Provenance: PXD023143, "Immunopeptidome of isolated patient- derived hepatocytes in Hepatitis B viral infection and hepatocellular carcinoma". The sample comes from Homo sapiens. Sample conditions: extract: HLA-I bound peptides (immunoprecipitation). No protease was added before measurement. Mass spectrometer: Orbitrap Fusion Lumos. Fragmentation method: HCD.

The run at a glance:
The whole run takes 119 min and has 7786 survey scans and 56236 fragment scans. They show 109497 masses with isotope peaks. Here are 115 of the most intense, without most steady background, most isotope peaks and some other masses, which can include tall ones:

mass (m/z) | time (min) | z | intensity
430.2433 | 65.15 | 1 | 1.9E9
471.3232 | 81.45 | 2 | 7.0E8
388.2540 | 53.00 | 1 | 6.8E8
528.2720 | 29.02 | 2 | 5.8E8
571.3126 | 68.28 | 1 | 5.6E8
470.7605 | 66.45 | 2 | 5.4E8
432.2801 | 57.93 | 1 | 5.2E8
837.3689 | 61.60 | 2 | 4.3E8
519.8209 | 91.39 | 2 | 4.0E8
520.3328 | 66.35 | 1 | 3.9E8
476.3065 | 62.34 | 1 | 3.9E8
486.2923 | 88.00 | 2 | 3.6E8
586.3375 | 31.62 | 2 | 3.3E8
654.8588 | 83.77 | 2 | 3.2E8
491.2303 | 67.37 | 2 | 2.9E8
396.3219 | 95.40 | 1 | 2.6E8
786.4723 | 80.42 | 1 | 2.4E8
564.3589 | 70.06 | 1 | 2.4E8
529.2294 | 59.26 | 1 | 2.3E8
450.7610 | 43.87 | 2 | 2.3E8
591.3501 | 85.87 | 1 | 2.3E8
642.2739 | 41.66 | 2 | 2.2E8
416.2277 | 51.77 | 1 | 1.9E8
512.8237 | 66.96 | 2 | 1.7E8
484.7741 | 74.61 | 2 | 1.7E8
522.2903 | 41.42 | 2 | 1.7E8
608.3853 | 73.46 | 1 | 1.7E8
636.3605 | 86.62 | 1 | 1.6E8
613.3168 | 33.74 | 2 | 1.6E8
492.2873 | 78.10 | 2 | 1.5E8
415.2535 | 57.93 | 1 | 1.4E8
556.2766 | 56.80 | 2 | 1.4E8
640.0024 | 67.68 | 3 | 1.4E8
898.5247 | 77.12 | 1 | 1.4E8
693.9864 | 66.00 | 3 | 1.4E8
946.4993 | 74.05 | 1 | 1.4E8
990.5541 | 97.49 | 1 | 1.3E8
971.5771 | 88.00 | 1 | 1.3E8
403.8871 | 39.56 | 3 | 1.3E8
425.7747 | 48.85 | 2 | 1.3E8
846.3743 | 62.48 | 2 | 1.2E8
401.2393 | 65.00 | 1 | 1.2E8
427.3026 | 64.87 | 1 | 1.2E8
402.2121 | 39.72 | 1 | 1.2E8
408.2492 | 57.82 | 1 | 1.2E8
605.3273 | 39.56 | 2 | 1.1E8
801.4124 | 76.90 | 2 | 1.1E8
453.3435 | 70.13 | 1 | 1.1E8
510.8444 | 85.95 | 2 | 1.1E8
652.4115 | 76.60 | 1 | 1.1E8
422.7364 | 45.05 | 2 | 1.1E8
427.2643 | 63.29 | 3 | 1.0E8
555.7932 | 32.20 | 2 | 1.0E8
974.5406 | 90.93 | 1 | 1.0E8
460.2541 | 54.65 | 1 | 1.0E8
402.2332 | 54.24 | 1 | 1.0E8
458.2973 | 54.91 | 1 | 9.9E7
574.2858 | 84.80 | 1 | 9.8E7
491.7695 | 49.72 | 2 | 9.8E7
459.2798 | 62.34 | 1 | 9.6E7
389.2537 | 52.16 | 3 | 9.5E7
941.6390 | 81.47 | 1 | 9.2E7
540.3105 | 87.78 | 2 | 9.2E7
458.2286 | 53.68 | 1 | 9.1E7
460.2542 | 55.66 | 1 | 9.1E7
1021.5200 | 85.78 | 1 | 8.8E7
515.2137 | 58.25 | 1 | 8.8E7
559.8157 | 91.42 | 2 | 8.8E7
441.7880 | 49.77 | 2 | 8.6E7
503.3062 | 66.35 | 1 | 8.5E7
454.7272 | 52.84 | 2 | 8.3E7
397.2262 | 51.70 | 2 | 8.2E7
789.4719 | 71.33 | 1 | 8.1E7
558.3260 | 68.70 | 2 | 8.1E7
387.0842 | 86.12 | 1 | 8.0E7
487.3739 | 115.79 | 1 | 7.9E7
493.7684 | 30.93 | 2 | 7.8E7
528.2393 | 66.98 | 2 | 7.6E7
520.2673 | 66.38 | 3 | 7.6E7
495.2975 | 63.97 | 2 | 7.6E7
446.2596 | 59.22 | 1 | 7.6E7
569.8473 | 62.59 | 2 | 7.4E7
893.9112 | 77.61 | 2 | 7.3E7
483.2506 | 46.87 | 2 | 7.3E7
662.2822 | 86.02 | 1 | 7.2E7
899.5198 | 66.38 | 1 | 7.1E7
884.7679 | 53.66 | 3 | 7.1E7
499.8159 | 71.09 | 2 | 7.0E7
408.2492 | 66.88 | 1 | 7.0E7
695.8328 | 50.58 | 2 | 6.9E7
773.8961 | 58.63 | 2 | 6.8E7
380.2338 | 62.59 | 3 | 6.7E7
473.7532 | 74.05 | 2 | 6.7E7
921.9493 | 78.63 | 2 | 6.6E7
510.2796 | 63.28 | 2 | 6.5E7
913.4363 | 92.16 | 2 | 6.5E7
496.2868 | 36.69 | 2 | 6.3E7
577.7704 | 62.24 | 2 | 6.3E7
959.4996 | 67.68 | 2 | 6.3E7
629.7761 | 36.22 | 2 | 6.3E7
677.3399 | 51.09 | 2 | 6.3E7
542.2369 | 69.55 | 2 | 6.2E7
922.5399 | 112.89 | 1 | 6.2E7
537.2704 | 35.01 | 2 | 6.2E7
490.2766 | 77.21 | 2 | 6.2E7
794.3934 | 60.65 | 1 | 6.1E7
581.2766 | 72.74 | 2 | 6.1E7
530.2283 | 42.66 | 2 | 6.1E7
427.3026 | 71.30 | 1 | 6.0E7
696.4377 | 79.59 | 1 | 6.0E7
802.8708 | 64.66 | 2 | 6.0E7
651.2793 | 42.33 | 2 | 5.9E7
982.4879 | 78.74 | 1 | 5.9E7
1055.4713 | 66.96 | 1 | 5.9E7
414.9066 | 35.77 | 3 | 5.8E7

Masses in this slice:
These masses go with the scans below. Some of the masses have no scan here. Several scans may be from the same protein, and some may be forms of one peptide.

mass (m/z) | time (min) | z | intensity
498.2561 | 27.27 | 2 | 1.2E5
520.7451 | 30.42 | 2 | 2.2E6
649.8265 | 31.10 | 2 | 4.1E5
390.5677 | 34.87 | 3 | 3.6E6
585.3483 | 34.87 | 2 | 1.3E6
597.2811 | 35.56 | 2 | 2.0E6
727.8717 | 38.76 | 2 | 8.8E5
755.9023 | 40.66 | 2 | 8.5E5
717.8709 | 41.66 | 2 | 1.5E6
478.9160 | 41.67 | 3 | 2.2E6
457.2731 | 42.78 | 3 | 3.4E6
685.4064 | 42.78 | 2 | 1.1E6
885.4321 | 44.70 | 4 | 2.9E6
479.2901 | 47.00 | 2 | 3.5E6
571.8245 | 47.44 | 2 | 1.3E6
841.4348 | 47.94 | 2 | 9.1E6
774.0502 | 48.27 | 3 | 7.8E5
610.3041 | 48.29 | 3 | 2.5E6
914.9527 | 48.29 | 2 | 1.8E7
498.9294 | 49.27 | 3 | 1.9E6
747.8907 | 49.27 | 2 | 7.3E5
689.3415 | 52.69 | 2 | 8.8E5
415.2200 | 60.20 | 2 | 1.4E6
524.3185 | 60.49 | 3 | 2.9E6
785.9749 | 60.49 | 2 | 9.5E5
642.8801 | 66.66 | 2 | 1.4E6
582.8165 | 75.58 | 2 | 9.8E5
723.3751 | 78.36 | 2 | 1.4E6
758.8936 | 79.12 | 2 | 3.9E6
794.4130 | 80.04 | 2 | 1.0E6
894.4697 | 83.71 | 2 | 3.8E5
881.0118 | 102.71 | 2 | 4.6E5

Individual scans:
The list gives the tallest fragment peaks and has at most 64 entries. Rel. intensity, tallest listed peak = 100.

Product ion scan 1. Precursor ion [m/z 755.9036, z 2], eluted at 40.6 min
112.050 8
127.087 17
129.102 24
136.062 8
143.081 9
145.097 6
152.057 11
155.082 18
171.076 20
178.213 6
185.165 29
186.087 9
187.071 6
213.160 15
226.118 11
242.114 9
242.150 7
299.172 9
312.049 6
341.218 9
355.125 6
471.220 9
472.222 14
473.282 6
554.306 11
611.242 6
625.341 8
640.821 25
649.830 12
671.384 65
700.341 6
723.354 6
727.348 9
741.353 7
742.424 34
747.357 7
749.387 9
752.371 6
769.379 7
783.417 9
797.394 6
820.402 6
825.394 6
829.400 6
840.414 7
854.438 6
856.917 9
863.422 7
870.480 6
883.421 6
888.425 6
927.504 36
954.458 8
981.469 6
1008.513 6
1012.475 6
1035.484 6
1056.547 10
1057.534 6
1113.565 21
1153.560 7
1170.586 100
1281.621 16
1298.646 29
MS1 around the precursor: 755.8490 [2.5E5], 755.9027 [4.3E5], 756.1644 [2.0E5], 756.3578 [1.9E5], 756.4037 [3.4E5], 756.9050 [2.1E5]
Labelled peaks:
m/z 473.28: y4
m/z 671.38: y6
m/z 742.42: y7
m/z 870.48: y8
m/z 927.50: y9
m/z 1056.55: y10
m/z 1113.57: y11
m/z 1170.59: y12
m/z 1298.65: y13
m/z 649.83: y13++
m/z 213.16: b2
m/z 341.22: b3
m/z 769.38: b8
m/z 840.41: b9
m/z 299.17: y3-H2O
m/z 1153.56: y12-NH3
m/z 1281.62: y13-NH3
m/z 640.82: y13-H2O++
m/z 185.17: a2
m/z 186.09: internal QG
m/z 187.07: internal GE
m/z 242.15: internal LQ
m/z 554.31: internal PTRQA
Sequence: VLQGGEGQAPTRQAV - 99%
From: Acetyl-CoA acetyltransferase, mitochondrial (ACAT1, P24752)

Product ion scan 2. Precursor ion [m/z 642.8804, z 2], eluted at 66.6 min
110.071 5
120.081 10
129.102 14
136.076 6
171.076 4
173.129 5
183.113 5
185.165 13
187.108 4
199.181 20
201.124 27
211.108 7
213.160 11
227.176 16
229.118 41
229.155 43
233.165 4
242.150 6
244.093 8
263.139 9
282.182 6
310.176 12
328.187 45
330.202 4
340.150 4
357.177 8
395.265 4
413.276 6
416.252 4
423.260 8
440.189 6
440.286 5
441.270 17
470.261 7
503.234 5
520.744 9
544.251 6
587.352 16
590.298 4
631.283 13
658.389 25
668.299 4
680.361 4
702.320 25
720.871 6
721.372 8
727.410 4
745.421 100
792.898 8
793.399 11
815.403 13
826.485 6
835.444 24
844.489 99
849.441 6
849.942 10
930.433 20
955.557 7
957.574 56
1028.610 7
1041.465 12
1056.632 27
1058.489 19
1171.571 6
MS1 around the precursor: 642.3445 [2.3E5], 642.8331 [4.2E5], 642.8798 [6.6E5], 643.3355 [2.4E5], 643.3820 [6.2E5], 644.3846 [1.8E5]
Labelled peaks:
m/z 229.16: y2
m/z 330.20: y3
m/z 587.35: y5
m/z 658.39: y6
m/z 745.42: y7
m/z 844.49: y8
m/z 957.57: y9
m/z 1056.63: y10
m/z 229.12: b2
m/z 328.19: b3
m/z 441.27: b4
m/z 955.56: b9
m/z 727.41: y7-H2O
m/z 826.49: y8-H2O
m/z 211.11: b2-H2O
m/z 310.18: b3-H2O
m/z 423.26: b4-H2O
m/z 201.12: a2
m/z 413.28: a4
m/z 185.17: internal VI-CO
m/z 187.11: internal VS
m/z 213.16: internal VI
Sequence: EVVIVSATRTPI - 99%
From: Acetyl-CoA acetyltransferase, mitochondrial (ACAT1, P24752)
Probably mixed in: ILQDIASGSHPF (2+), giving b2 227.18, y2 263.14, b4 470.26, y5 544.25, y6 631.28, y7 702.32, y8 815.40, y9 930.43, y10 1058.49, y11 1171.57

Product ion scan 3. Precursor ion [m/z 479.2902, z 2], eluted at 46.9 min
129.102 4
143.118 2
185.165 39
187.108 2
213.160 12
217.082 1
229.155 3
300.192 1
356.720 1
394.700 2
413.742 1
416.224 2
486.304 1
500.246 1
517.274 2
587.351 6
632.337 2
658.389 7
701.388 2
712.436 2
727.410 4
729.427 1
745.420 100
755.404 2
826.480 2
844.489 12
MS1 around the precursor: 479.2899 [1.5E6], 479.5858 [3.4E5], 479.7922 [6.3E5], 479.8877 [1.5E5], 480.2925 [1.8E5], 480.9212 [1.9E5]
Relative to scan 2, the neutral mass is about 327.18 Da lighter. Shared peaks include that scan's y2, y5, y6, y7 and y8.
Labelled peaks:
m/z 229.16: y2
m/z 486.30: y4
m/z 587.35: y5
m/z 658.39: y6
m/z 745.42: y7
m/z 844.49: y8
m/z 213.16: b2
m/z 300.19: b3
m/z 729.43: b7
m/z 826.48: b8
m/z 413.74: b8++
m/z 727.41: y7-H2O
m/z 185.17: a2
m/z 187.11: internal VS
m/z 416.22: internal SATR
Sequence: IVSATRTPI - 99%
From: Acetyl-CoA acetyltransferase, mitochondrial (ACAT1, P24752)

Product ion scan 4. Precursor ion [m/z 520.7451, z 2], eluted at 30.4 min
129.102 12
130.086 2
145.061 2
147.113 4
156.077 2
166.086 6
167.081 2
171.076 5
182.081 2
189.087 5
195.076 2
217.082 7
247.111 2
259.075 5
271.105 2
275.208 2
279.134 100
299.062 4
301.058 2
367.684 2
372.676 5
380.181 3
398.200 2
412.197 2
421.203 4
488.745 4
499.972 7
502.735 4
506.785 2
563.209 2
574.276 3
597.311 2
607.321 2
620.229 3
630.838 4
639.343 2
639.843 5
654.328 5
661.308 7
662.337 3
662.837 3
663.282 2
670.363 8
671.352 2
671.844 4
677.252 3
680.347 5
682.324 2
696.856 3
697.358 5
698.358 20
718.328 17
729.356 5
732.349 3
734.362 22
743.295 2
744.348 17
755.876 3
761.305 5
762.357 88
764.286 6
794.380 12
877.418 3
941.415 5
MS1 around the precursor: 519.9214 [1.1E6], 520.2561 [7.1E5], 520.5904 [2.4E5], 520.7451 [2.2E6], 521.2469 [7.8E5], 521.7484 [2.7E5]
Labelled peaks:
m/z 182.08: y1
m/z 279.13: y2
m/z 380.18: y3
m/z 794.38: y7
m/z 941.42: y8
m/z 247.11: b2
m/z 574.28: b5
m/z 661.31: b6
m/z 762.36: b7
m/z 877.42: y8-CH4SO
m/z 597.31: b6-CH4SO
m/z 698.36: b7-CH4SO
m/z 744.35: b7-H2O
m/z 372.68: b7-H2O++
m/z 421.20: b8-H2O++
m/z 734.36: a7
m/z 488.75: precursor-CH4SO++
m/z 145.06: internal GS
m/z 171.08: internal ST-H2O
m/z 189.09: internal ST
Sequence: VM[+15.9949]NRGSTPY - 99%
From: Acetyl-CoA acetyltransferase, mitochondrial (ACAT1, P24752)

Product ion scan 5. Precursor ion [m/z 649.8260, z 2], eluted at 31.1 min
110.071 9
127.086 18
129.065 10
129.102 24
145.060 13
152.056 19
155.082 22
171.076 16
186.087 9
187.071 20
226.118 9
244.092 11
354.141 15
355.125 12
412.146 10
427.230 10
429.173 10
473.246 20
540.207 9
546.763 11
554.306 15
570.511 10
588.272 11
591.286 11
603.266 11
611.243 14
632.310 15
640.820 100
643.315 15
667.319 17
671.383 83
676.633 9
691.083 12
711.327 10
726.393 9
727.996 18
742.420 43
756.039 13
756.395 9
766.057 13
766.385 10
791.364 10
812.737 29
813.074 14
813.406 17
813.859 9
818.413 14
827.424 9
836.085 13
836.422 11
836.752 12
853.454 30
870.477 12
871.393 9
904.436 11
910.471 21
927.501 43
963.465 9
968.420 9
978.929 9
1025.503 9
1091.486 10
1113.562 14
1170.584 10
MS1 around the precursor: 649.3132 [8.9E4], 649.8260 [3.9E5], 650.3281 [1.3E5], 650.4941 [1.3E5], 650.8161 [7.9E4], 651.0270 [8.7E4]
Relative to scan 1, this peptide measures about 212.16 Da lighter. The peaks in common include that scan's y6, y7, y8, y9, y11 and y12.
Labelled peaks:
m/z 671.38: y6
m/z 742.42: y7
m/z 870.48: y8
m/z 927.50: y9
m/z 1113.56: y11
m/z 1170.58: y12
m/z 186.09: b2
m/z 429.17: b5
m/z 591.29: b12++
m/z 853.45: y8-NH3
m/z 427.23: y8-NH3++
m/z 910.47: y9-NH3
m/z 354.14: b4-H2O
m/z 355.13: b4-NH3
m/z 412.15: b5-NH3
m/z 540.21: b6-NH3
m/z 611.24: b7-NH3
m/z 546.76: b11-H2O++
m/z 640.82: precursor-H2O++
m/z 187.07: internal GE
m/z 244.09: internal GGE
m/z 554.31: internal PTRQA
Sequence: QGGEGQAPTRQAV - 99%
From: Acetyl-CoA acetyltransferase, mitochondrial (ACAT1, P24752)

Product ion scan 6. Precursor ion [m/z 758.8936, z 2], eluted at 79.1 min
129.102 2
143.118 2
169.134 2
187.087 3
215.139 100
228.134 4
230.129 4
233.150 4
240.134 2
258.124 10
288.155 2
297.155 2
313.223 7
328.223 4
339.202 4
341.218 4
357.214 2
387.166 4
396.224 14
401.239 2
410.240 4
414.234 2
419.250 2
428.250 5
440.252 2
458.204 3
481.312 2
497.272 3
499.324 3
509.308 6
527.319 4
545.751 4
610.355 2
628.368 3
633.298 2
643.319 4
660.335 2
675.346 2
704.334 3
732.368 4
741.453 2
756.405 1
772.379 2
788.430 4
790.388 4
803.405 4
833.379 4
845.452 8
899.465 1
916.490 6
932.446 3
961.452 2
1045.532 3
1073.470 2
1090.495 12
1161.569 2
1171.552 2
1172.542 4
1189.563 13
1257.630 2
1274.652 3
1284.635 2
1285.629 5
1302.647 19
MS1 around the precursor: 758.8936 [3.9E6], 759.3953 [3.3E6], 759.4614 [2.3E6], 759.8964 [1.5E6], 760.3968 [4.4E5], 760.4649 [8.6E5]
Labelled peaks:
m/z 215.14: y2
m/z 328.22: y3
m/z 258.12: b2
m/z 387.17: b3
m/z 458.20: b4
m/z 643.32: b6
m/z 790.39: b7
m/z 961.45: b9
m/z 1090.50: b10
m/z 545.75: b10++
m/z 1189.56: b11
m/z 1302.65: b12
m/z 772.38: b7-H2O
m/z 1073.47: b10-NH3
m/z 1171.55: b11-H2O
m/z 1172.54: b11-NH3
m/z 1284.64: b12-H2O
m/z 1285.63: b12-NH3
m/z 230.13: a2
m/z 1161.57: a11
m/z 1274.65: a12
Sequence: AWEAGKFGNEVIPV - 99%
From: Acetyl-CoA acetyltransferase, mitochondrial (ACAT1, P24752)

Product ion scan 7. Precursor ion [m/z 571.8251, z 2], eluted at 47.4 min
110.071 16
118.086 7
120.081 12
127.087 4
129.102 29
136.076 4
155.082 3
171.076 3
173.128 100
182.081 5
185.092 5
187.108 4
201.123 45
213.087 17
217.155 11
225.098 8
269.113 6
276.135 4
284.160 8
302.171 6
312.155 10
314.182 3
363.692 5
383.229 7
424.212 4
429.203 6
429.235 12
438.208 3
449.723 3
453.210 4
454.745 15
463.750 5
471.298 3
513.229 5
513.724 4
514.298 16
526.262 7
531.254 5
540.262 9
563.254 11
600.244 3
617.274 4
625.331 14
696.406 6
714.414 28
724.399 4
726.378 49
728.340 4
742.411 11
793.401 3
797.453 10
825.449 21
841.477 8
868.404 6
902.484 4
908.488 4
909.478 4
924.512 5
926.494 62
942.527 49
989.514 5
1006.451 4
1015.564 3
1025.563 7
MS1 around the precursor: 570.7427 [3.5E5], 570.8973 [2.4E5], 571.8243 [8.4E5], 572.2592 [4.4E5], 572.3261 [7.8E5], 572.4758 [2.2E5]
Labelled peaks:
m/z 118.09: y1
m/z 217.16: y2
m/z 429.24: y4
m/z 742.41: y7
m/z 841.48: y8
m/z 942.53: y9
m/z 201.12: b2
m/z 302.17: b3
m/z 714.41: b7
m/z 926.49: b9
m/z 463.75: b9++
m/z 1025.56: b10
m/z 540.26: y5-NH3
m/z 724.40: y7-H2O
m/z 924.51: y9-H2O
m/z 284.16: b3-H2O
m/z 383.23: b4-H2O
m/z 696.41: b7-H2O
m/z 908.49: b9-H2O
m/z 454.75: b9-H2O++
m/z 173.13: a2
m/z 185.09: internal PD-CO
m/z 213.09: internal PD
m/z 312.16: internal PDV
m/z 314.18: internal KGQ
Sequence: TVTVKGQPDVV - 99%
From: Acetyl-CoA acetyltransferase, mitochondrial (ACAT1, P24752)
Probably mixed in: HSLDM[+15.9949]KFSY (2+), giving y1 182.08, b2 225.10, y2 269.11, b4 453.21, b5 600.24, b6 728.34, y8 1006.45

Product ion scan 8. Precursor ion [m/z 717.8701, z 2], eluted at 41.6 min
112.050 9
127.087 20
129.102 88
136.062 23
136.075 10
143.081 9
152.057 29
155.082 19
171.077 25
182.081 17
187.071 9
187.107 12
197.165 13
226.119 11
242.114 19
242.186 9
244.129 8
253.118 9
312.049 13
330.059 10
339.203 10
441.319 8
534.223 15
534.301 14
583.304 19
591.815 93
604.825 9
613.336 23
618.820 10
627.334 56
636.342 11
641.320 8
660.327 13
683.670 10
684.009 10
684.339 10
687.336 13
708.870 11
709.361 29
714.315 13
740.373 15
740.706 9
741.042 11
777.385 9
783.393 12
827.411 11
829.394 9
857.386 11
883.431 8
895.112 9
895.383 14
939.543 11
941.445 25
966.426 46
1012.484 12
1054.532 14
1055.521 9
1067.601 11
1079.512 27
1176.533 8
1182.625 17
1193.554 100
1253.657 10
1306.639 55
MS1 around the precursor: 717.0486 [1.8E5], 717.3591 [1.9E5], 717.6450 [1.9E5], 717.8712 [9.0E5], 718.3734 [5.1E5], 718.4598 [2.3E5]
Labelled peaks:
m/z 182.08: y1
m/z 253.12: y2
m/z 895.38: y7
m/z 966.43: y8
m/z 1079.51: y9
m/z 1193.55: y10
m/z 1306.64: y11
m/z 242.19: b2
m/z 939.54: b8
m/z 1067.60: b9
m/z 534.30: b9++
m/z 1182.63: b10
m/z 591.82: b10++
m/z 1253.66: b11
m/z 627.33: b11++
m/z 1176.53: y10-NH3
m/z 339.20: b3-NH3
m/z 583.30: b10-NH3++
m/z 618.82: b11-NH3++
m/z 708.87: precursor-H2O++
m/z 709.36: precursor-NH3++
m/z 187.07: internal DA
m/z 136.08: Y immonium
Sequence: KLNIARNEQDAY - 99%
From: Acetyl-CoA acetyltransferase, mitochondrial (ACAT1, P24752)

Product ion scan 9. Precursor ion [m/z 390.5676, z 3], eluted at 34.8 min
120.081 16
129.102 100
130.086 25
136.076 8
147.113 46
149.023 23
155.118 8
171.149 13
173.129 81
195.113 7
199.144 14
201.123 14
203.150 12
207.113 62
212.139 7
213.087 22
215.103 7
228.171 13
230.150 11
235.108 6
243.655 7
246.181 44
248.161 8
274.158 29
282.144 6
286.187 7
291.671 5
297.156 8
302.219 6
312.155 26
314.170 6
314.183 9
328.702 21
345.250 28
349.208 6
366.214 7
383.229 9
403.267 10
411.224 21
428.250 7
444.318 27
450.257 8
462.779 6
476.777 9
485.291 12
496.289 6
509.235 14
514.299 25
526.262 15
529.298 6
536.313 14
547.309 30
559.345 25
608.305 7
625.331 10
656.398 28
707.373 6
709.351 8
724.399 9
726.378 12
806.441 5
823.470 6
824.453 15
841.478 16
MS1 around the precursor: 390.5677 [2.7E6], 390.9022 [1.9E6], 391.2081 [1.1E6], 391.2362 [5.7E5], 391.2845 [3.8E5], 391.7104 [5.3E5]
Labelled peaks:
m/z 147.11: y1
m/z 246.18: y2
m/z 345.25: y3
m/z 173.13: y3++
m/z 444.32: y4
m/z 559.35: y5
m/z 656.40: y6
m/z 328.70: y6++
m/z 841.48: y8
m/z 485.29: y9++
m/z 201.12: b2
m/z 514.30: b5
m/z 726.38: b7
m/z 129.10: y1-H2O
m/z 130.09: y1-NH3
m/z 228.17: y2-H2O
m/z 823.47: y8-H2O
m/z 824.45: y8-NH3
m/z 476.78: y9-NH3++
m/z 496.29: b5-H2O
m/z 709.35: b7-NH3
m/z 171.15: internal VV-CO
m/z 199.14: internal VV
m/z 213.09: internal PD
m/z 215.10: internal DV
m/z 312.16: internal PDV
m/z 314.17: internal DVV
m/z 314.18: internal KGQ
m/z 411.22: internal PDVV
Sequence: TVKGQPDVVVK - 99%
From: Acetyl-CoA acetyltransferase, mitochondrial (ACAT1, P24752)

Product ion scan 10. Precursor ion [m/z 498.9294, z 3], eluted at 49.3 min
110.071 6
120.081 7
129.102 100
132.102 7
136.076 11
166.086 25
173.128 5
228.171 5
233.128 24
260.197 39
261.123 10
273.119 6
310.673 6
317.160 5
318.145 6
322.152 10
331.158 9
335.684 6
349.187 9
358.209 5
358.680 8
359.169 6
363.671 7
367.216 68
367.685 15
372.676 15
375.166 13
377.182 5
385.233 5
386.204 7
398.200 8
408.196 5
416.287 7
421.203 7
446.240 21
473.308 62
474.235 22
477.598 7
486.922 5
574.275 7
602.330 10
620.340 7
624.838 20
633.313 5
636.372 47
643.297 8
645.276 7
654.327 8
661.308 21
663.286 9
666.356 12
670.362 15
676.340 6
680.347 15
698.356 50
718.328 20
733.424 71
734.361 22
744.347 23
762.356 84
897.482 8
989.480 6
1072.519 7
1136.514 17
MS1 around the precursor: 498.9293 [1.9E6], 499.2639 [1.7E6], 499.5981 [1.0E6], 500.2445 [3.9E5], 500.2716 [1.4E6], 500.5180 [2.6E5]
Compared with scan 4, this peptide measures about 454.29 Da heavier. Shared peaks include that scan's b5, b6 and b7. Shifted by that mass: scan 4's y1 to 636.37 (y6 here), y2 to 733.42 (y7 here).
Labelled peaks:
m/z 132.10: y1
m/z 260.20: y2
m/z 416.29: y4
m/z 473.31: y5
m/z 636.37: y6
m/z 733.42: y7
m/z 367.22: y7++
m/z 624.84: y12++
m/z 698.36: y13++
m/z 574.28: b5
m/z 661.31: b6
m/z 331.16: b6++
m/z 762.36: b7
m/z 1136.51: b11
m/z 666.36: y13-CH4SO++
m/z 643.30: b6-H2O
m/z 322.15: b6-H2O++
m/z 744.35: b7-H2O
m/z 372.68: b7-H2O++
m/z 421.20: b8-H2O++
m/z 1072.52: b11-CH4SO
m/z 633.31: a6
m/z 734.36: a7
m/z 477.60: precursor-CH4SO+++
m/z 228.17: internal VK
m/z 233.13: internal PY-CO
m/z 261.12: internal PY
m/z 318.15: internal PYG
m/z 375.17: internal PYGG
m/z 377.18: internal YGGV
m/z 474.24: internal PYGGV
m/z 602.33: internal PYGGVK
m/z 136.08: Y immonium
Sequence: VM[+15.9949]NRGSTPYGGVKL - 99%
From: Acetyl-CoA acetyltransferase, mitochondrial (ACAT1, P24752)

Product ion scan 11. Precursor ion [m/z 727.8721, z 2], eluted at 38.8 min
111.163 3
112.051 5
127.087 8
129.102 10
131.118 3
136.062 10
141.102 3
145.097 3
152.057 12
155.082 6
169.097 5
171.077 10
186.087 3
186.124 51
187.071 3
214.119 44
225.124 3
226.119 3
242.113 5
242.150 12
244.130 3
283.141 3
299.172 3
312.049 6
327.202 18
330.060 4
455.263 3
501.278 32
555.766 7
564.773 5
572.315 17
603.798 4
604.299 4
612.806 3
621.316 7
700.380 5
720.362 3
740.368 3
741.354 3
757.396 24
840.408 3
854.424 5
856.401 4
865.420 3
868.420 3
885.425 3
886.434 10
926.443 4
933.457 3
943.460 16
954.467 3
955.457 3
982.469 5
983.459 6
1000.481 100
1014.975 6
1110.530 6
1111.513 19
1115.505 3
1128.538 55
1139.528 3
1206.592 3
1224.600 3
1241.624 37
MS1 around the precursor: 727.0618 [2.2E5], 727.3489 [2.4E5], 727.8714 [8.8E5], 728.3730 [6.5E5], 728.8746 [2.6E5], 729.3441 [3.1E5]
Labelled peaks:
m/z 501.28: y4
m/z 572.32: y5
m/z 700.38: y6
m/z 757.40: y7
m/z 886.43: y8
m/z 943.46: y9
m/z 1000.48: y10
m/z 1128.54: y11
m/z 564.77: y11++
m/z 1241.62: y12
m/z 621.32: y12++
m/z 214.12: b2
m/z 327.20: b3
m/z 455.26: b4
m/z 954.47: b10
m/z 740.37: y7-NH3
m/z 868.42: y8-H2O
m/z 982.47: y10-H2O
m/z 983.46: y10-NH3
m/z 1110.53: y11-H2O
m/z 1111.51: y11-NH3
m/z 555.77: y11-H2O++
m/z 1224.60: y12-NH3
m/z 612.81: y12-NH3++
m/z 865.42: b9-H2O
m/z 186.12: a2
m/z 141.10: internal AP-CO
m/z 169.10: internal AP
m/z 186.09: internal QG
m/z 187.07: internal GE
m/z 242.15: internal LQ
m/z 299.17: internal LQG
Sequence: NVLQGGEGQAPTRQ - 99%
From: Acetyl-CoA acetyltransferase, mitochondrial (ACAT1, P24752)

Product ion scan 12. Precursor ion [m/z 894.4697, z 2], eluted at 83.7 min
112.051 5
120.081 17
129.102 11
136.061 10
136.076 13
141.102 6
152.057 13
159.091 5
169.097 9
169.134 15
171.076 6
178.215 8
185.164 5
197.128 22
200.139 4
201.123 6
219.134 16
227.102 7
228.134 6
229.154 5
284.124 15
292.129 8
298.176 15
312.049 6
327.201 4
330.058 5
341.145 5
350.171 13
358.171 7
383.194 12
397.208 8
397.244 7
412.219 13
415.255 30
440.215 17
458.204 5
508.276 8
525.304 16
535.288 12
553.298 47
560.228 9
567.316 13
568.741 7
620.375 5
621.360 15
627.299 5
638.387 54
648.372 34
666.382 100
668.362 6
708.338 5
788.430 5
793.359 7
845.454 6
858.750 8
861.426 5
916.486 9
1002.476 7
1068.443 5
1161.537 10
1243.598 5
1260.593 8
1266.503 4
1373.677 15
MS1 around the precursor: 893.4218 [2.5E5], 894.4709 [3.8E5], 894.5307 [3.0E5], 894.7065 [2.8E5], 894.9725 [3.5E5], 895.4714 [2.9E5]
Labelled peaks:
m/z 219.13: y2
m/z 415.26: y4
m/z 458.20: b4
m/z 861.43: b8
m/z 1161.54: b11
m/z 1260.59: b12
m/z 1373.68: b13
m/z 201.12: y2-H2O
m/z 397.24: y4-H2O
m/z 120.08: F immonium
m/z 159.09: W immonium
Sequence: AAWEAGKFGNEVIPVTV - 90%
From: Acetyl-CoA acetyltransferase, mitochondrial (ACAT1, P24752)

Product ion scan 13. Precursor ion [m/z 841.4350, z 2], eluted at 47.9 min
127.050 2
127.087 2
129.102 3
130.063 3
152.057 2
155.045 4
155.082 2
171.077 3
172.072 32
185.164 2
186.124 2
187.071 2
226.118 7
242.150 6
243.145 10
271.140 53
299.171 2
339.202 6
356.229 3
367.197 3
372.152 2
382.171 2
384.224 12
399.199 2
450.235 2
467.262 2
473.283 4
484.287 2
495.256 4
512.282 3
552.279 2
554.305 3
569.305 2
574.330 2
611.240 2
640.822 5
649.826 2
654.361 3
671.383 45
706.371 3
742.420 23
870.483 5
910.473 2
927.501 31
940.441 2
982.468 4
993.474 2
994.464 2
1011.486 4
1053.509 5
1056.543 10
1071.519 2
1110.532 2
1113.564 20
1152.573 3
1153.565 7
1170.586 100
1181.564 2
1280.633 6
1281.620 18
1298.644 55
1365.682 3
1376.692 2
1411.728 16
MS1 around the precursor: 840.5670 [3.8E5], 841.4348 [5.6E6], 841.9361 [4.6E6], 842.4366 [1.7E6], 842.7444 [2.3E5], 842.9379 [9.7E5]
Relative to scan 1, this peptide measures about 171.06 Da heavier. Shared peaks include scan 1's y7, y8, y9, y10, y11, y12, y13 and y13++. Moved by the same mass: that scan's b2 to 384.22 (b4 here), b3 to 512.28 (b5 here), b8 to 940.44 (b10 here), b9 to 1011.49 (b11 here).
Labelled peaks:
m/z 473.28: y4
m/z 574.33: y5
m/z 671.38: y6
m/z 742.42: y7
m/z 870.48: y8
m/z 927.50: y9
m/z 1056.54: y10
m/z 1113.56: y11
m/z 1170.59: y12
m/z 1298.64: y13
m/z 649.83: y13++
m/z 1411.73: y14
m/z 706.37: y14++
m/z 172.07: b2
m/z 271.14: b3
m/z 384.22: b4
m/z 512.28: b5
m/z 569.31: b6
m/z 940.44: b10
m/z 1011.49: b11
m/z 1365.68: b14
m/z 299.17: y3-H2O
m/z 654.36: y6-NH3
m/z 910.47: y9-NH3
m/z 1152.57: y12-H2O
m/z 1153.57: y12-NH3
m/z 1280.63: y13-H2O
m/z 1281.62: y13-NH3
m/z 640.82: y13-H2O++
m/z 155.05: b2-NH3
m/z 367.20: b4-NH3
m/z 495.26: b5-NH3
m/z 552.28: b6-NH3
m/z 993.47: b11-H2O
m/z 994.46: b11-NH3
m/z 243.15: a3
m/z 356.23: a4
m/z 484.29: a5
m/z 187.07: internal GE
m/z 242.15: internal LQ
m/z 372.15: internal QGGE
m/z 554.31: internal PTRQA
Sequence: GNVLQGGEGQAPTRQAV - 99%
From: Acetyl-CoA acetyltransferase, mitochondrial (ACAT1, P24752)

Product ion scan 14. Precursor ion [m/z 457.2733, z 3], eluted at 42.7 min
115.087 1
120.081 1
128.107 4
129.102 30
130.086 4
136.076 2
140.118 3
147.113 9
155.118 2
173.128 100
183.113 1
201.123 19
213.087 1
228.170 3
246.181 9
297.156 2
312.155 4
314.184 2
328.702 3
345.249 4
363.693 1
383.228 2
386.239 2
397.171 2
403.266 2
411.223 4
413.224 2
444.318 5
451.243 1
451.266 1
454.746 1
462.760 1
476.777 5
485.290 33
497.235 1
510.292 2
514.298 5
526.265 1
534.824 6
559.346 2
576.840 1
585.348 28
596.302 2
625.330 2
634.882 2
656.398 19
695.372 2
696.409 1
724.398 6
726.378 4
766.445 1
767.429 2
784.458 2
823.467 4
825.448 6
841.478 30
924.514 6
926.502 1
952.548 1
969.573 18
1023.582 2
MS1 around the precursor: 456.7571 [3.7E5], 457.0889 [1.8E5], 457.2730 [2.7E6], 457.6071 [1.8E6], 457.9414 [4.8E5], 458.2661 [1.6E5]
Against scan 9, this peptide measures about 200.12 Da heavier. The peaks in common include that scan's y3, y3++, y4, y5, y6, y6++, y8 and y9++. Shifted by that mass: that scan's b7 to 926.50 (b9 here).
Labelled peaks:
m/z 147.11: y1
m/z 246.18: y2
m/z 345.25: y3
m/z 173.13: y3++
m/z 444.32: y4
m/z 559.35: y5
m/z 656.40: y6
m/z 328.70: y6++
m/z 784.46: y7
m/z 841.48: y8
m/z 969.57: y9
m/z 485.29: y9++
m/z 534.82: y10++
m/z 585.35: y11++
m/z 634.88: y12++
m/z 201.12: b2
m/z 926.50: b9
m/z 129.10: y1-H2O
m/z 130.09: y1-NH3
m/z 228.17: y2-H2O
m/z 766.45: y7-H2O
m/z 767.43: y7-NH3
m/z 823.47: y8-H2O
m/z 952.55: y9-NH3
m/z 476.78: y9-NH3++
m/z 576.84: y11-NH3++
m/z 183.11: b2-H2O
m/z 383.23: b4-H2O
m/z 696.41: b7-H2O
m/z 454.75: b9-H2O++
m/z 451.27: precursor-H2O+++
m/z 213.09: internal PD
m/z 312.16: internal PDV
m/z 314.18: internal KGQ
m/z 386.24: internal TVKG
m/z 411.22: internal PDVV
m/z 510.29: internal PDVVV
Sequence: TVTVKGQPDVVVK - 99%
From: Acetyl-CoA acetyltransferase, mitochondrial (ACAT1, P24752)

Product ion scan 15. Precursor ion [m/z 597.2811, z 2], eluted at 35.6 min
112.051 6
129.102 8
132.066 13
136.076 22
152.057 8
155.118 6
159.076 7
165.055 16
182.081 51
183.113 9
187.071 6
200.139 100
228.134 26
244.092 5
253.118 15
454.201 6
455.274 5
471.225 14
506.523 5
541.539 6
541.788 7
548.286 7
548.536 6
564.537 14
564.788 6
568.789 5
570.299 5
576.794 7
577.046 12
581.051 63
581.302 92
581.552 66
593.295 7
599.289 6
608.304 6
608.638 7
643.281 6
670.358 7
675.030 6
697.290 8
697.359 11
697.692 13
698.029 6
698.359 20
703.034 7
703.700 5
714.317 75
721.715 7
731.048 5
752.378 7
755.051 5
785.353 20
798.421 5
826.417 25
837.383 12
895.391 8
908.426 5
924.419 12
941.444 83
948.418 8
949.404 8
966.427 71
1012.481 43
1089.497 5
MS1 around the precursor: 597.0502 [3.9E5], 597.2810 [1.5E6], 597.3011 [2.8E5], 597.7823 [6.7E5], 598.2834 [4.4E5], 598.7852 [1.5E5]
Against scan 8, the neutral mass is about 241.18 Da lighter. The peaks in common include scan 8's y1, y2, y7 and y8. Moved by the same mass, divided by the ion's charge: that scan's b8 to 698.36 (b6 here), b9 to 826.42 (b7 here), b10 to 941.44 (b8 here), b10++ to 471.23 (b8++ here), b11 to 1012.48 (b9 here).
Labelled peaks:
m/z 182.08: y1
m/z 253.12: y2
m/z 895.39: y7
m/z 966.43: y8
m/z 228.13: b2
m/z 455.27: b4
m/z 698.36: b6
m/z 826.42: b7
m/z 941.44: b8
m/z 471.23: b8++
m/z 1012.48: b9
m/z 948.42: y8-H2O
m/z 949.40: y8-NH3
m/z 924.42: b8-NH3
m/z 200.14: a2
m/z 670.36: a6
m/z 798.42: a7
m/z 159.08: internal DA-CO
m/z 187.07: internal DA
m/z 244.09: internal NE
m/z 136.08: Y immonium
Sequence: NIARNEQDAY - 99%
From: Acetyl-CoA acetyltransferase, mitochondrial (ACAT1, P24752)

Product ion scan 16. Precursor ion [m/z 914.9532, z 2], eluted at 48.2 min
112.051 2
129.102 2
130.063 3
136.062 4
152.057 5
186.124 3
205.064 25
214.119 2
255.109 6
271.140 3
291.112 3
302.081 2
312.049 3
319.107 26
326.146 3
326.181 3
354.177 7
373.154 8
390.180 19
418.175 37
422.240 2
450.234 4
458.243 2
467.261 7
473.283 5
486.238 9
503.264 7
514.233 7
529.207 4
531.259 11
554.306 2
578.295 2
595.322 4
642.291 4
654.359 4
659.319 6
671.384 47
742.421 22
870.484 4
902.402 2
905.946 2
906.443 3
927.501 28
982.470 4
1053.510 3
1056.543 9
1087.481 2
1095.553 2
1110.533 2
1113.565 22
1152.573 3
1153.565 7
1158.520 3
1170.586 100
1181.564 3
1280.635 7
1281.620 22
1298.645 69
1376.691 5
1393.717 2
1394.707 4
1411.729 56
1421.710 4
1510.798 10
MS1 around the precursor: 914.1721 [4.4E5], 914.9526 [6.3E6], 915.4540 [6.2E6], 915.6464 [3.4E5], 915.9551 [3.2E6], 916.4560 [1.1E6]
Against scan 13, the neutral mass is about 147.04 Da heavier. Recurring here: scan 13's y7, y8, y9, y10, y11, y12, y13 and y14. Moved by the same mass: scan 13's b2 to 319.11 (b3 here), b3 to 418.18 (b4 here), b4 to 531.26 (b5 here), b5 to 659.32 (b6 here), b10 to 1087.48 (b11 here).
Labelled peaks:
m/z 473.28: y4
m/z 671.38: y6
m/z 742.42: y7
m/z 870.48: y8
m/z 927.50: y9
m/z 1056.54: y10
m/z 1113.57: y11
m/z 1170.59: y12
m/z 1298.65: y13
m/z 1411.73: y14
m/z 1510.80: y15
m/z 205.06: b2
m/z 319.11: b3
m/z 418.18: b4
m/z 531.26: b5
m/z 659.32: b6
m/z 902.40: b9
m/z 1087.48: b11
m/z 1158.52: b12
m/z 654.36: y6-NH3
m/z 1095.55: y11-H2O
m/z 1152.57: y12-H2O
m/z 1153.57: y12-NH3
m/z 1280.64: y13-H2O
m/z 1281.62: y13-NH3
m/z 1393.72: y14-H2O
m/z 1394.71: y14-NH3
m/z 255.11: b3-CH4SO
m/z 302.08: b3-NH3
m/z 354.18: b4-CH4SO
m/z 467.26: b5-CH4SO
m/z 514.23: b5-NH3
m/z 595.32: b6-CH4SO
m/z 642.29: b6-NH3
m/z 291.11: a3
m/z 390.18: a4
m/z 503.26: a5
m/z 905.95: precursor-H2O++
m/z 906.44: precursor-NH3++
m/z 186.12: internal NV-CO
m/z 214.12: internal NV
m/z 271.14: internal GNV
m/z 554.31: internal PTRQA
Sequence: M[+15.9949]GNVLQGGEGQAPTRQAV - 99%
From: Acetyl-CoA acetyltransferase, mitochondrial (ACAT1, P24752)

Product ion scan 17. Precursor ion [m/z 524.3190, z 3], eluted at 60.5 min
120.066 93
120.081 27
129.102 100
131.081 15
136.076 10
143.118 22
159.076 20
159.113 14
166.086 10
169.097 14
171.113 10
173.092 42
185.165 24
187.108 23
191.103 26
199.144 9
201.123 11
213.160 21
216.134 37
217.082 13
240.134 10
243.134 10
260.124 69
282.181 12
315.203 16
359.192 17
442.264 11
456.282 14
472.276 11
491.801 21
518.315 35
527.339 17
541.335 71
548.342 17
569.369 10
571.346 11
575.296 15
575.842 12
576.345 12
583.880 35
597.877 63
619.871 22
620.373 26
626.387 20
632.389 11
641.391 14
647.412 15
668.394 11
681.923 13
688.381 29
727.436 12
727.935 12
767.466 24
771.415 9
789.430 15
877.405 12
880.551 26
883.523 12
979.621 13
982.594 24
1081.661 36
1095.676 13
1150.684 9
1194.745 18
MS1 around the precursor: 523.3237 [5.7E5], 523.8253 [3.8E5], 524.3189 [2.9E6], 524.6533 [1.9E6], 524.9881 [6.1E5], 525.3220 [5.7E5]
Labelled peaks:
m/z 120.07: y1
m/z 191.10: y2
m/z 187.11: b2
m/z 315.20: b3
m/z 626.39: b6
m/z 883.52: b8
m/z 442.26: b8++
m/z 982.59: b9
m/z 491.80: b9++
m/z 1081.66: b10
m/z 541.34: b10++
m/z 1194.75: b11
m/z 597.88: b11++
m/z 647.41: b12++
m/z 173.09: y2-H2O
m/z 260.12: y3-H2O
m/z 359.19: y4-H2O
m/z 472.28: y5-H2O
m/z 571.35: y6-H2O
m/z 619.87: y12-H2O++
m/z 727.44: y14-H2O++
m/z 169.10: b2-H2O
m/z 681.92: b13-H2O++
m/z 159.11: a2
m/z 518.32: precursor-H2O+++
m/z 131.08: internal SA-CO
m/z 159.08: internal SA
m/z 185.17: internal VI-CO
m/z 199.14: internal VV
m/z 213.16: internal VI
m/z 216.13: internal SK
m/z 456.28: internal KEVV
m/z 668.39: internal PTLKEV
m/z 620.37: y12-H2O++ iso1
m/z 727.94: y14-H2O++ iso1
Sequence: VSKPTLKEVVIVSAT - 99%
From: Acetyl-CoA acetyltransferase, mitochondrial (ACAT1, P24752)

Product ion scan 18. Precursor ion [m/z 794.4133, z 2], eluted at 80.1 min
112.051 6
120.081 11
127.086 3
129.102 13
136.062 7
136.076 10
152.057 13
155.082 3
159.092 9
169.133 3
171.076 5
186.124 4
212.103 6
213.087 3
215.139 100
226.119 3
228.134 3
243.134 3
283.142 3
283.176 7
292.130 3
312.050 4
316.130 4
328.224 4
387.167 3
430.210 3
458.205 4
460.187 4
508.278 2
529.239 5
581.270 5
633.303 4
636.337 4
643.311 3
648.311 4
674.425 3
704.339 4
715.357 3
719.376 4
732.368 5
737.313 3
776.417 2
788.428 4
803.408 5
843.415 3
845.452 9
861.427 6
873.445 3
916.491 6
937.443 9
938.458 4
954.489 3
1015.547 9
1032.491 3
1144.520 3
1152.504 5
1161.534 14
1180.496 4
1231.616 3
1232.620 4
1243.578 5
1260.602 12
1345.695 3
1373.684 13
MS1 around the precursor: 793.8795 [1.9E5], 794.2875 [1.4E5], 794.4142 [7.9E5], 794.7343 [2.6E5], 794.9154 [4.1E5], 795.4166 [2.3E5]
Relative to scan 6, this peptide measures about 71.04 Da heavier. Shared peaks include scan 6's y2 and y3. Moved by the same mass: scan 6's b3 to 458.21 (b4 here), b4 to 529.24 (b5 here), b7 to 861.43 (b8 here), b9 to 1032.49 (b10 here), b10 to 1161.53 (b11 here).
Labelled peaks:
m/z 215.14: y2
m/z 328.22: y3
m/z 458.21: b4
m/z 529.24: b5
m/z 861.43: b8
m/z 1032.49: b10
m/z 1161.53: b11
m/z 581.27: b11++
m/z 1260.60: b12
m/z 1373.68: b13
m/z 843.42: b8-H2O
m/z 1243.58: b12-NH3
m/z 430.21: a4
m/z 1345.70: a13
m/z 186.12: internal GK
m/z 316.13: internal WE
m/z 387.17: internal AWE
m/z 120.08: F immonium
m/z 159.09: W immonium
Sequence: AAWEAGKFGNEVIPV - 99%
From: Acetyl-CoA acetyltransferase, mitochondrial (ACAT1, P24752)

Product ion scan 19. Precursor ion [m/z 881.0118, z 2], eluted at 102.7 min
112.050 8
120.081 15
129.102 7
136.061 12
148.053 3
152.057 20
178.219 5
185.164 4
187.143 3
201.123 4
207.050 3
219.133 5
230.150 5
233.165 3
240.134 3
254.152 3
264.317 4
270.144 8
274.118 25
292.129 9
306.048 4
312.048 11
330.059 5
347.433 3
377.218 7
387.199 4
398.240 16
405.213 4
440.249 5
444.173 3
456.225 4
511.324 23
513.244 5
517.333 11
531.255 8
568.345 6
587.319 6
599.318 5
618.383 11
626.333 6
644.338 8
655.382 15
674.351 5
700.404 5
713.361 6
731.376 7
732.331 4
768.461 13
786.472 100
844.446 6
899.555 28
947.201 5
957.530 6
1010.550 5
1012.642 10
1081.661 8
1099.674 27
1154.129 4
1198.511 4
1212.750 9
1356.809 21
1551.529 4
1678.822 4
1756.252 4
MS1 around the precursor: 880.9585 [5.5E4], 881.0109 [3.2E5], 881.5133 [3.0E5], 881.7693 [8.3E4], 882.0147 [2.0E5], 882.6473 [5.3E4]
Labelled peaks:
m/z 219.13: y2
m/z 517.33: y5
m/z 618.38: y6
m/z 786.47: y8
m/z 899.56: y9
m/z 1012.64: y10
m/z 1099.67: y11
m/z 1212.75: y12
m/z 1356.81: y14
m/z 292.13: b3
m/z 405.21: b4
m/z 201.12: y2-H2O
m/z 768.46: y8-H2O
m/z 1081.66: y11-H2O
m/z 274.12: b3-H2O
m/z 387.20: b4-H2O
m/z 531.26: b6-H2O
m/z 644.34: b7-H2O
m/z 731.38: b8-H2O
m/z 377.22: a4
m/z 230.15: internal TK
m/z 270.14: internal PAT
m/z 398.24: internal PATK
m/z 511.32: internal PATKL
m/z 568.35: internal PATKLG
m/z 120.08: F immonium
Sequence: GSFLGSLSLLPATKLGSI - 99%
From: Acetyl-CoA acetyltransferase, mitochondrial (ACAT1, P24752)

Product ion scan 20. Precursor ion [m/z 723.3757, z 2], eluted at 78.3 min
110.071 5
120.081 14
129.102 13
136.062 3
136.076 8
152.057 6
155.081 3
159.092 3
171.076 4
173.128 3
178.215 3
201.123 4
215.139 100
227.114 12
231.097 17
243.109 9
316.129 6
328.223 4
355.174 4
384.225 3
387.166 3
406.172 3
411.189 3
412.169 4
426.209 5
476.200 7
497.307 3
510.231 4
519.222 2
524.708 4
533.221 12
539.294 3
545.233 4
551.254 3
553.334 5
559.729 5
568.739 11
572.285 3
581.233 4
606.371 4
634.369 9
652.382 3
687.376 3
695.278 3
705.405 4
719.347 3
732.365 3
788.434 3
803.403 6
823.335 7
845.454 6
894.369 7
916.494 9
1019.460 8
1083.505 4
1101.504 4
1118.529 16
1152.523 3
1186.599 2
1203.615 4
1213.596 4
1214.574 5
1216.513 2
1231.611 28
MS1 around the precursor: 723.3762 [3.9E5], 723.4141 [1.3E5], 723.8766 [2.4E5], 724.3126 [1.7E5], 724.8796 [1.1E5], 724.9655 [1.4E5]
Against scan 6, this peptide measures about 71.04 Da lighter. The peaks in common include that scan's y2 and y3. Moved by the same mass: scan 6's b3 to 316.13 (b2 here), b4 to 387.17 (b3 here), b6 to 572.29 (b5 here), b7 to 719.35 (b6 here), b10 to 1019.46 (b9 here).
Labelled peaks:
m/z 215.14: y2
m/z 328.22: y3
m/z 316.13: b2
m/z 387.17: b3
m/z 572.29: b5
m/z 719.35: b6
m/z 1019.46: b9
m/z 510.23: b9++
m/z 1118.53: b10
m/z 1231.61: b11
m/z 1101.50: b10-NH3
m/z 551.25: b10-NH3++
m/z 1213.60: b11-H2O
m/z 1214.57: b11-NH3
m/z 1203.62: a11
m/z 120.08: F immonium
m/z 159.09: W immonium
Sequence: WEAGKFGNEVIPV - 99%
From: Acetyl-CoA acetyltransferase, mitochondrial (ACAT1, P24752)
Probably mixed in: ALLAGAHA (1+), giving y2 227.11, y4 355.17, y5 426.21, b6 497.31, y6 539.29, b7 634.37, y7 652.38

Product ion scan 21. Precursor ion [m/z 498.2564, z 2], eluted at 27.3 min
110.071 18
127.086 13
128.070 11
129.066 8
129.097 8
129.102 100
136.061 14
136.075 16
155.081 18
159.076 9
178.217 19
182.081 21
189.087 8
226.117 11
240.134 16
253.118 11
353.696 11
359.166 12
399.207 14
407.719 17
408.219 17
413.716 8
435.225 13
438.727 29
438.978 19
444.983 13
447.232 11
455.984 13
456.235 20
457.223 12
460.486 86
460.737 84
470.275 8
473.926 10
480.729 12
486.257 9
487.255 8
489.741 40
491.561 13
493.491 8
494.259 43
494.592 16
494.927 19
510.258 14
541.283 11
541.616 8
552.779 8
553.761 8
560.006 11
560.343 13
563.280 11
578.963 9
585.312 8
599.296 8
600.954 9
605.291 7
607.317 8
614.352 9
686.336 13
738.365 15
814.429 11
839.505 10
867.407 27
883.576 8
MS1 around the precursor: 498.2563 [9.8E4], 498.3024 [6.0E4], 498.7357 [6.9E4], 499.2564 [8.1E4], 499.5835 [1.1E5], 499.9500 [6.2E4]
Labelled peaks:
m/z 182.08: y1
m/z 253.12: y2
m/z 510.26: y4
m/z 738.37: y6
m/z 867.41: y7
m/z 486.26: b4
m/z 614.35: b5
m/z 814.43: b7
m/z 407.72: b7++
m/z 240.13: b2-H2O
m/z 399.21: b7-NH3++
m/z 489.74: precursor-NH3++
m/z 136.08: Y immonium
m/z 408.22: b7++ iso1
Sequence: KEEVKEAY - 95%
From: Acetyl-CoA acetyltransferase, mitochondrial (ACAT1, P24752)

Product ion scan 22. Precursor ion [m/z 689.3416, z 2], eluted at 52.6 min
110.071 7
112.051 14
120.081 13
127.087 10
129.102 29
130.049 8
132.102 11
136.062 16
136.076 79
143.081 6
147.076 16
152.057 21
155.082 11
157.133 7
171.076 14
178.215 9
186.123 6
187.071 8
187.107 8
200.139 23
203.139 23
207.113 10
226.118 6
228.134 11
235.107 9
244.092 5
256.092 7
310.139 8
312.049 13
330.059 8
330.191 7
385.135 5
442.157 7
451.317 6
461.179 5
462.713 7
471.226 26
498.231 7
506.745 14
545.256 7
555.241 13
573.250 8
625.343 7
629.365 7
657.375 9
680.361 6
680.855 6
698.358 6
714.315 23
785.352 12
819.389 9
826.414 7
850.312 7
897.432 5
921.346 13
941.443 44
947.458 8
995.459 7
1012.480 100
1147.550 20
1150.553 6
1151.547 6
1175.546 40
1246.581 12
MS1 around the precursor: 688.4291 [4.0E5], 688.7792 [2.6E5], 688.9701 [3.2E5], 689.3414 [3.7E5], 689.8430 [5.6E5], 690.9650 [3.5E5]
Compared with scan 15, the neutral mass is about 184.12 Da heavier. Shared peaks include that scan's b2, b6, b7, b8, b8++ and b9. Shifted by that mass: scan 15's y8 to 1150.55 (y10 here).
Labelled peaks:
m/z 132.10: y1
m/z 203.14: y2
m/z 1150.55: y10
m/z 228.13: b2
m/z 698.36: b6
m/z 826.41: b7
m/z 941.44: b8
m/z 471.23: b8++
m/z 1012.48: b9
m/z 506.75: b9++
m/z 1175.55: b10
m/z 1246.58: b11
m/z 462.71: b8-NH3++
m/z 995.46: b9-NH3
m/z 498.23: b9-NH3++
m/z 200.14: a2
m/z 1147.55: a10
m/z 187.07: internal DA
m/z 207.11: internal AY-CO
m/z 235.11: internal AY
m/z 244.09: internal NE
m/z 136.08: Y immonium
m/z 1151.55: y10 iso1
Sequence: NIARNEQDAYAI - 99%
From: Acetyl-CoA acetyltransferase, mitochondrial (ACAT1, P24752)

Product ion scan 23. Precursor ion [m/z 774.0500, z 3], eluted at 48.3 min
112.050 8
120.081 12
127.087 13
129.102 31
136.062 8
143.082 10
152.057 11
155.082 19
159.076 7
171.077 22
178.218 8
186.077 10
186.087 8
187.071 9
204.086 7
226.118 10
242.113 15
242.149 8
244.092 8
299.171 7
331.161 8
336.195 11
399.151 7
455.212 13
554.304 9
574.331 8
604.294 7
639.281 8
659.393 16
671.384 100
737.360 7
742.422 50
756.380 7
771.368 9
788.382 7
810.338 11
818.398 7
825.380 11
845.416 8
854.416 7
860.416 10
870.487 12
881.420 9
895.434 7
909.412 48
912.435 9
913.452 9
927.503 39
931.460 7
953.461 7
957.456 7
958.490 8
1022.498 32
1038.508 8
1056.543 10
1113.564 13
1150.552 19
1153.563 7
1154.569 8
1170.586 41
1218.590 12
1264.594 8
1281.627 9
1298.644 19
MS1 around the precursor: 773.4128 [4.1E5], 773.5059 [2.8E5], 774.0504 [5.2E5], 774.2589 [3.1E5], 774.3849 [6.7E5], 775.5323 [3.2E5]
Against scan 16, the neutral mass is about 491.24 Da heavier. Shared peaks include that scan's y6, y7, y8, y9, y10, y11, y12 and y13. Shifted by that mass: scan 16's b3 to 810.34 (b7 here), b4 to 909.41 (b8 here), b5 to 1022.50 (b9 here), b6 to 1150.55 (b10 here).
Labelled peaks:
m/z 574.33: y5
m/z 671.38: y6
m/z 336.20: y6++
m/z 742.42: y7
m/z 870.49: y8
m/z 927.50: y9
m/z 1056.54: y10
m/z 1113.56: y11
m/z 1170.59: y12
m/z 1298.64: y13
m/z 639.28: b5
m/z 810.34: b7
m/z 909.41: b8
m/z 455.21: b8++
m/z 1022.50: b9
m/z 1150.55: b10
m/z 604.29: b11++
m/z 1264.59: b12
m/z 825.38: b16++
m/z 299.17: y3-H2O
m/z 1153.56: y12-NH3
m/z 1281.63: y13-NH3
m/z 845.42: b8-CH4SO
m/z 881.42: a8
m/z 159.08: internal GE-CO
m/z 186.09: internal QG
m/z 187.07: internal GE
m/z 242.15: internal LQ
m/z 244.09: internal GGE
m/z 554.30: internal PTRQA
m/z 1154.57: y12-NH3 iso1
Sequence: KEAYM[+15.9949]GNVLQGGEGQAPTRQAV - 99%
From: Acetyl-CoA acetyltransferase, mitochondrial (ACAT1, P24752)

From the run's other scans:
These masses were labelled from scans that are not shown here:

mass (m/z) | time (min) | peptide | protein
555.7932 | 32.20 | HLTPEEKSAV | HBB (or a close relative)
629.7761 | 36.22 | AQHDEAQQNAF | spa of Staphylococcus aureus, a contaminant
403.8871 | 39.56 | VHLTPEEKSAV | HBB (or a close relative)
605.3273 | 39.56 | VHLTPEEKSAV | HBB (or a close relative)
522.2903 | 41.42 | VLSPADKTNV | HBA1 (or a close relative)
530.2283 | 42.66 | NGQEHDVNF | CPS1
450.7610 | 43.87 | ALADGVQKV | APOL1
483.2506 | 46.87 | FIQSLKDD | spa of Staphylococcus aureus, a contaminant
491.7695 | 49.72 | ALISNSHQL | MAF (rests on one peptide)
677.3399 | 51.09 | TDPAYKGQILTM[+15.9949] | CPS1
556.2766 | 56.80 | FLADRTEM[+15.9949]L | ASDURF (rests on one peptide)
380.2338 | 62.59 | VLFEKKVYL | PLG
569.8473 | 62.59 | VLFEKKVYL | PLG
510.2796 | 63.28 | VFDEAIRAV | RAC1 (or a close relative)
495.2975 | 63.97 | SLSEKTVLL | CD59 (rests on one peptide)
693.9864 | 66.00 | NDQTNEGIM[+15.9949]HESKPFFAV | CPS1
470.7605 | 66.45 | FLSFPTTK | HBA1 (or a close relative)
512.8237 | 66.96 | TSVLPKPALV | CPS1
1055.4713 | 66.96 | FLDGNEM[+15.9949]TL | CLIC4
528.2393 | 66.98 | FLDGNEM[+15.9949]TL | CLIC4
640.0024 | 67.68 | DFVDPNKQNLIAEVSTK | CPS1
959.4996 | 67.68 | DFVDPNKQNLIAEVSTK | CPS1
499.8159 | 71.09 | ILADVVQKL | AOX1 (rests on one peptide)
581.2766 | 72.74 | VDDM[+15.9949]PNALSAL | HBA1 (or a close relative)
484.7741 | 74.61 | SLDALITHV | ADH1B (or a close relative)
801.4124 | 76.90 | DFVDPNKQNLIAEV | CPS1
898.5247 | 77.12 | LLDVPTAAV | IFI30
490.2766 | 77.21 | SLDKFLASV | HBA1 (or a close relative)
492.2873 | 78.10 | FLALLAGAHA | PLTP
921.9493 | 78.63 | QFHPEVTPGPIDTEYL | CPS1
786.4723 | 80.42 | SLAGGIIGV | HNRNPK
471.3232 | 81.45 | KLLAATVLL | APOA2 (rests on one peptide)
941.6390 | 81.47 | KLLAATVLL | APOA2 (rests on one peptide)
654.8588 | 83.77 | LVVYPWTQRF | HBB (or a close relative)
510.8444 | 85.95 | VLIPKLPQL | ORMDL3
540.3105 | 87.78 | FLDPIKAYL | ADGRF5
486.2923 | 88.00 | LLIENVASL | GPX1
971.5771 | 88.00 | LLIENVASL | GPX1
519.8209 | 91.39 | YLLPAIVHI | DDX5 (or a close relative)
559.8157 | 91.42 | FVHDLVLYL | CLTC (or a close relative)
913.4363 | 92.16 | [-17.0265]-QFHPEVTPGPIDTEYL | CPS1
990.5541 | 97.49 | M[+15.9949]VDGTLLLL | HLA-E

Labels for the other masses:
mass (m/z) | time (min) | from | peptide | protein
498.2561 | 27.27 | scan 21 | KEEVKEAY | ACAT1
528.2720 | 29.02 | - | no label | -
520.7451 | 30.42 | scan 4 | VM[+15.9949]NRGSTPY | ACAT1
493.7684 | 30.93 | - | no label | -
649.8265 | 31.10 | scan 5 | QGGEGQAPTRQAV | ACAT1
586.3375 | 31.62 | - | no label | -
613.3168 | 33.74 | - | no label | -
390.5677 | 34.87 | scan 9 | TVKGQPDVVVK | ACAT1
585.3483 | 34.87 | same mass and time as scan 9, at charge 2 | TVKGQPDVVVK | ACAT1
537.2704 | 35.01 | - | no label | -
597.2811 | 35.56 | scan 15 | NIARNEQDAY | ACAT1
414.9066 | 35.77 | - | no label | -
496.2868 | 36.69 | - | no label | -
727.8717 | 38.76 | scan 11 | NVLQGGEGQAPTRQ | ACAT1
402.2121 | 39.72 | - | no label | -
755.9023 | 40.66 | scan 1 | VLQGGEGQAPTRQAV | ACAT1
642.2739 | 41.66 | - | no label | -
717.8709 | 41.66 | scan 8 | KLNIARNEQDAY | ACAT1
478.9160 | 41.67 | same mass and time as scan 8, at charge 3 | KLNIARNEQDAY | ACAT1
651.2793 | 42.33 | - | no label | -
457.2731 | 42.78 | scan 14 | TVTVKGQPDVVVK | ACAT1
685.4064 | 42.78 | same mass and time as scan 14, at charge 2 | TVTVKGQPDVVVK | ACAT1
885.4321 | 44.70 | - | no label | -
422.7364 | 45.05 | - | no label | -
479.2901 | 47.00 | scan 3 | IVSATRTPI | ACAT1
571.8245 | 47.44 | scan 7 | TVTVKGQPDVV | ACAT1
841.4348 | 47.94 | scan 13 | GNVLQGGEGQAPTRQAV | ACAT1
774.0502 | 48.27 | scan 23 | KEAYM[+15.9949]GNVLQGGEGQAPTRQAV | ACAT1
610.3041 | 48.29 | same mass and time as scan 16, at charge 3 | M[+15.9949]GNVLQGGEGQAPTRQAV | ACAT1
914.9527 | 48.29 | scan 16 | M[+15.9949]GNVLQGGEGQAPTRQAV | ACAT1
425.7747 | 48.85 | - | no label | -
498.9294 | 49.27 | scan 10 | VM[+15.9949]NRGSTPYGGVKL | ACAT1
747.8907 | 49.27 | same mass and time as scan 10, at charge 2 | VM[+15.9949]NRGSTPYGGVKL | ACAT1
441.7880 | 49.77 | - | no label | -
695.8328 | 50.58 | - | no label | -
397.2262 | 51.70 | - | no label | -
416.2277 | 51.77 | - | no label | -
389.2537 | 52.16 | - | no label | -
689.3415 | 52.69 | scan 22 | NIARNEQDAYAI | ACAT1
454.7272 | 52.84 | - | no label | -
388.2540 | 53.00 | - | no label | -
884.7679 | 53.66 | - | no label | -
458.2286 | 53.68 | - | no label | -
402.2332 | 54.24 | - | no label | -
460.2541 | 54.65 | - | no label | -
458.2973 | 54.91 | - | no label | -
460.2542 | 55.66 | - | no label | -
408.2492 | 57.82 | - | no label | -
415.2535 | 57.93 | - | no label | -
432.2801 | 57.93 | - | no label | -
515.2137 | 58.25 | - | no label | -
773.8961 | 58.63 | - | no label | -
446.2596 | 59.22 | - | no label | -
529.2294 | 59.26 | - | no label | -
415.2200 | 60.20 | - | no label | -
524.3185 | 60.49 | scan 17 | VSKPTLKEVVIVSAT | ACAT1
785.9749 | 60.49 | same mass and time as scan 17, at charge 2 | VSKPTLKEVVIVSAT | ACAT1
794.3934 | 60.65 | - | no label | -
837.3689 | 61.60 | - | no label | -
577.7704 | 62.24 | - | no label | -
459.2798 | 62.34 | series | probably an ethoxylated polymer, one of a series 44.026 Da apart in neutral mass | -
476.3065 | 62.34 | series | probably an ethoxylated polymer, one of a series 44.026 Da apart in neutral mass | -
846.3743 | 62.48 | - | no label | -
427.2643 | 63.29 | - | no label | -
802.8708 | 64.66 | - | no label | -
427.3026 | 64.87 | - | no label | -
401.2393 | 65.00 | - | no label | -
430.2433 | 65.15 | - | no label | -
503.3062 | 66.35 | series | probably an ethoxylated polymer, one of a series 44.026 Da apart in neutral mass | -
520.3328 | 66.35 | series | probably an ethoxylated polymer, one of a series 44.026 Da apart in neutral mass | -
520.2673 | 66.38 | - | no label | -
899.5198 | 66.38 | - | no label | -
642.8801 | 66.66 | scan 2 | EVVIVSATRTPI | ACAT1
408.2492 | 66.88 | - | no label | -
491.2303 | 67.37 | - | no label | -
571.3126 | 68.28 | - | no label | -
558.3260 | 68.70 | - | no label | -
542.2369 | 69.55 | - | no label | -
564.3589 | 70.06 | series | probably an ethoxylated polymer, one of a series 44.026 Da apart in neutral mass | -
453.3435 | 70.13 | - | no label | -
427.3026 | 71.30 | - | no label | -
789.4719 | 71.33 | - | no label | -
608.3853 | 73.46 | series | probably an ethoxylated polymer, one of a series 44.026 Da apart in neutral mass | -
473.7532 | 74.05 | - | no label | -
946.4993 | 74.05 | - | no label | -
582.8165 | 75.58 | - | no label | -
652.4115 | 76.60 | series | probably an ethoxylated polymer, one of a series 44.026 Da apart in neutral mass | -
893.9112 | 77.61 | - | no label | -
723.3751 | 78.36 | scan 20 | WEAGKFGNEVIPV | ACAT1
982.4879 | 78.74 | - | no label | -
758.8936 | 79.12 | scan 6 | AWEAGKFGNEVIPV | ACAT1
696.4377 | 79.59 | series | probably an ethoxylated polymer, one of a series 44.026 Da apart in neutral mass | -
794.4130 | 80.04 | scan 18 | AAWEAGKFGNEVIPV | ACAT1
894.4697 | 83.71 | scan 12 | AAWEAGKFGNEVIPVTV | ACAT1
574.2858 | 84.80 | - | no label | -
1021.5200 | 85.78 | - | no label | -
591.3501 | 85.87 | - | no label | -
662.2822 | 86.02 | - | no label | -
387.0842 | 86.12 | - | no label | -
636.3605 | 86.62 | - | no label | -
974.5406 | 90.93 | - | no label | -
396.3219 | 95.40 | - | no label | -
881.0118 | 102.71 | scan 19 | GSFLGSLSLLPATKLGSI | ACAT1
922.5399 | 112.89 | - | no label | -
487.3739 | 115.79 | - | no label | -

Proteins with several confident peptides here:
- Scans 1, 2, 3, 4, 5, 6, 7, 8, 9, 10, 11, 12, 13, 14, 15, 16, 17, 18, 19, 20, 21, 22 and 23: 23 peptides of Acetyl-CoA acetyltransferase, mitochondrial (ACAT1, P24752). These scans cover residues 34-70, 83-108, 162-175, 203-216 and 224-251 of its 427 residues.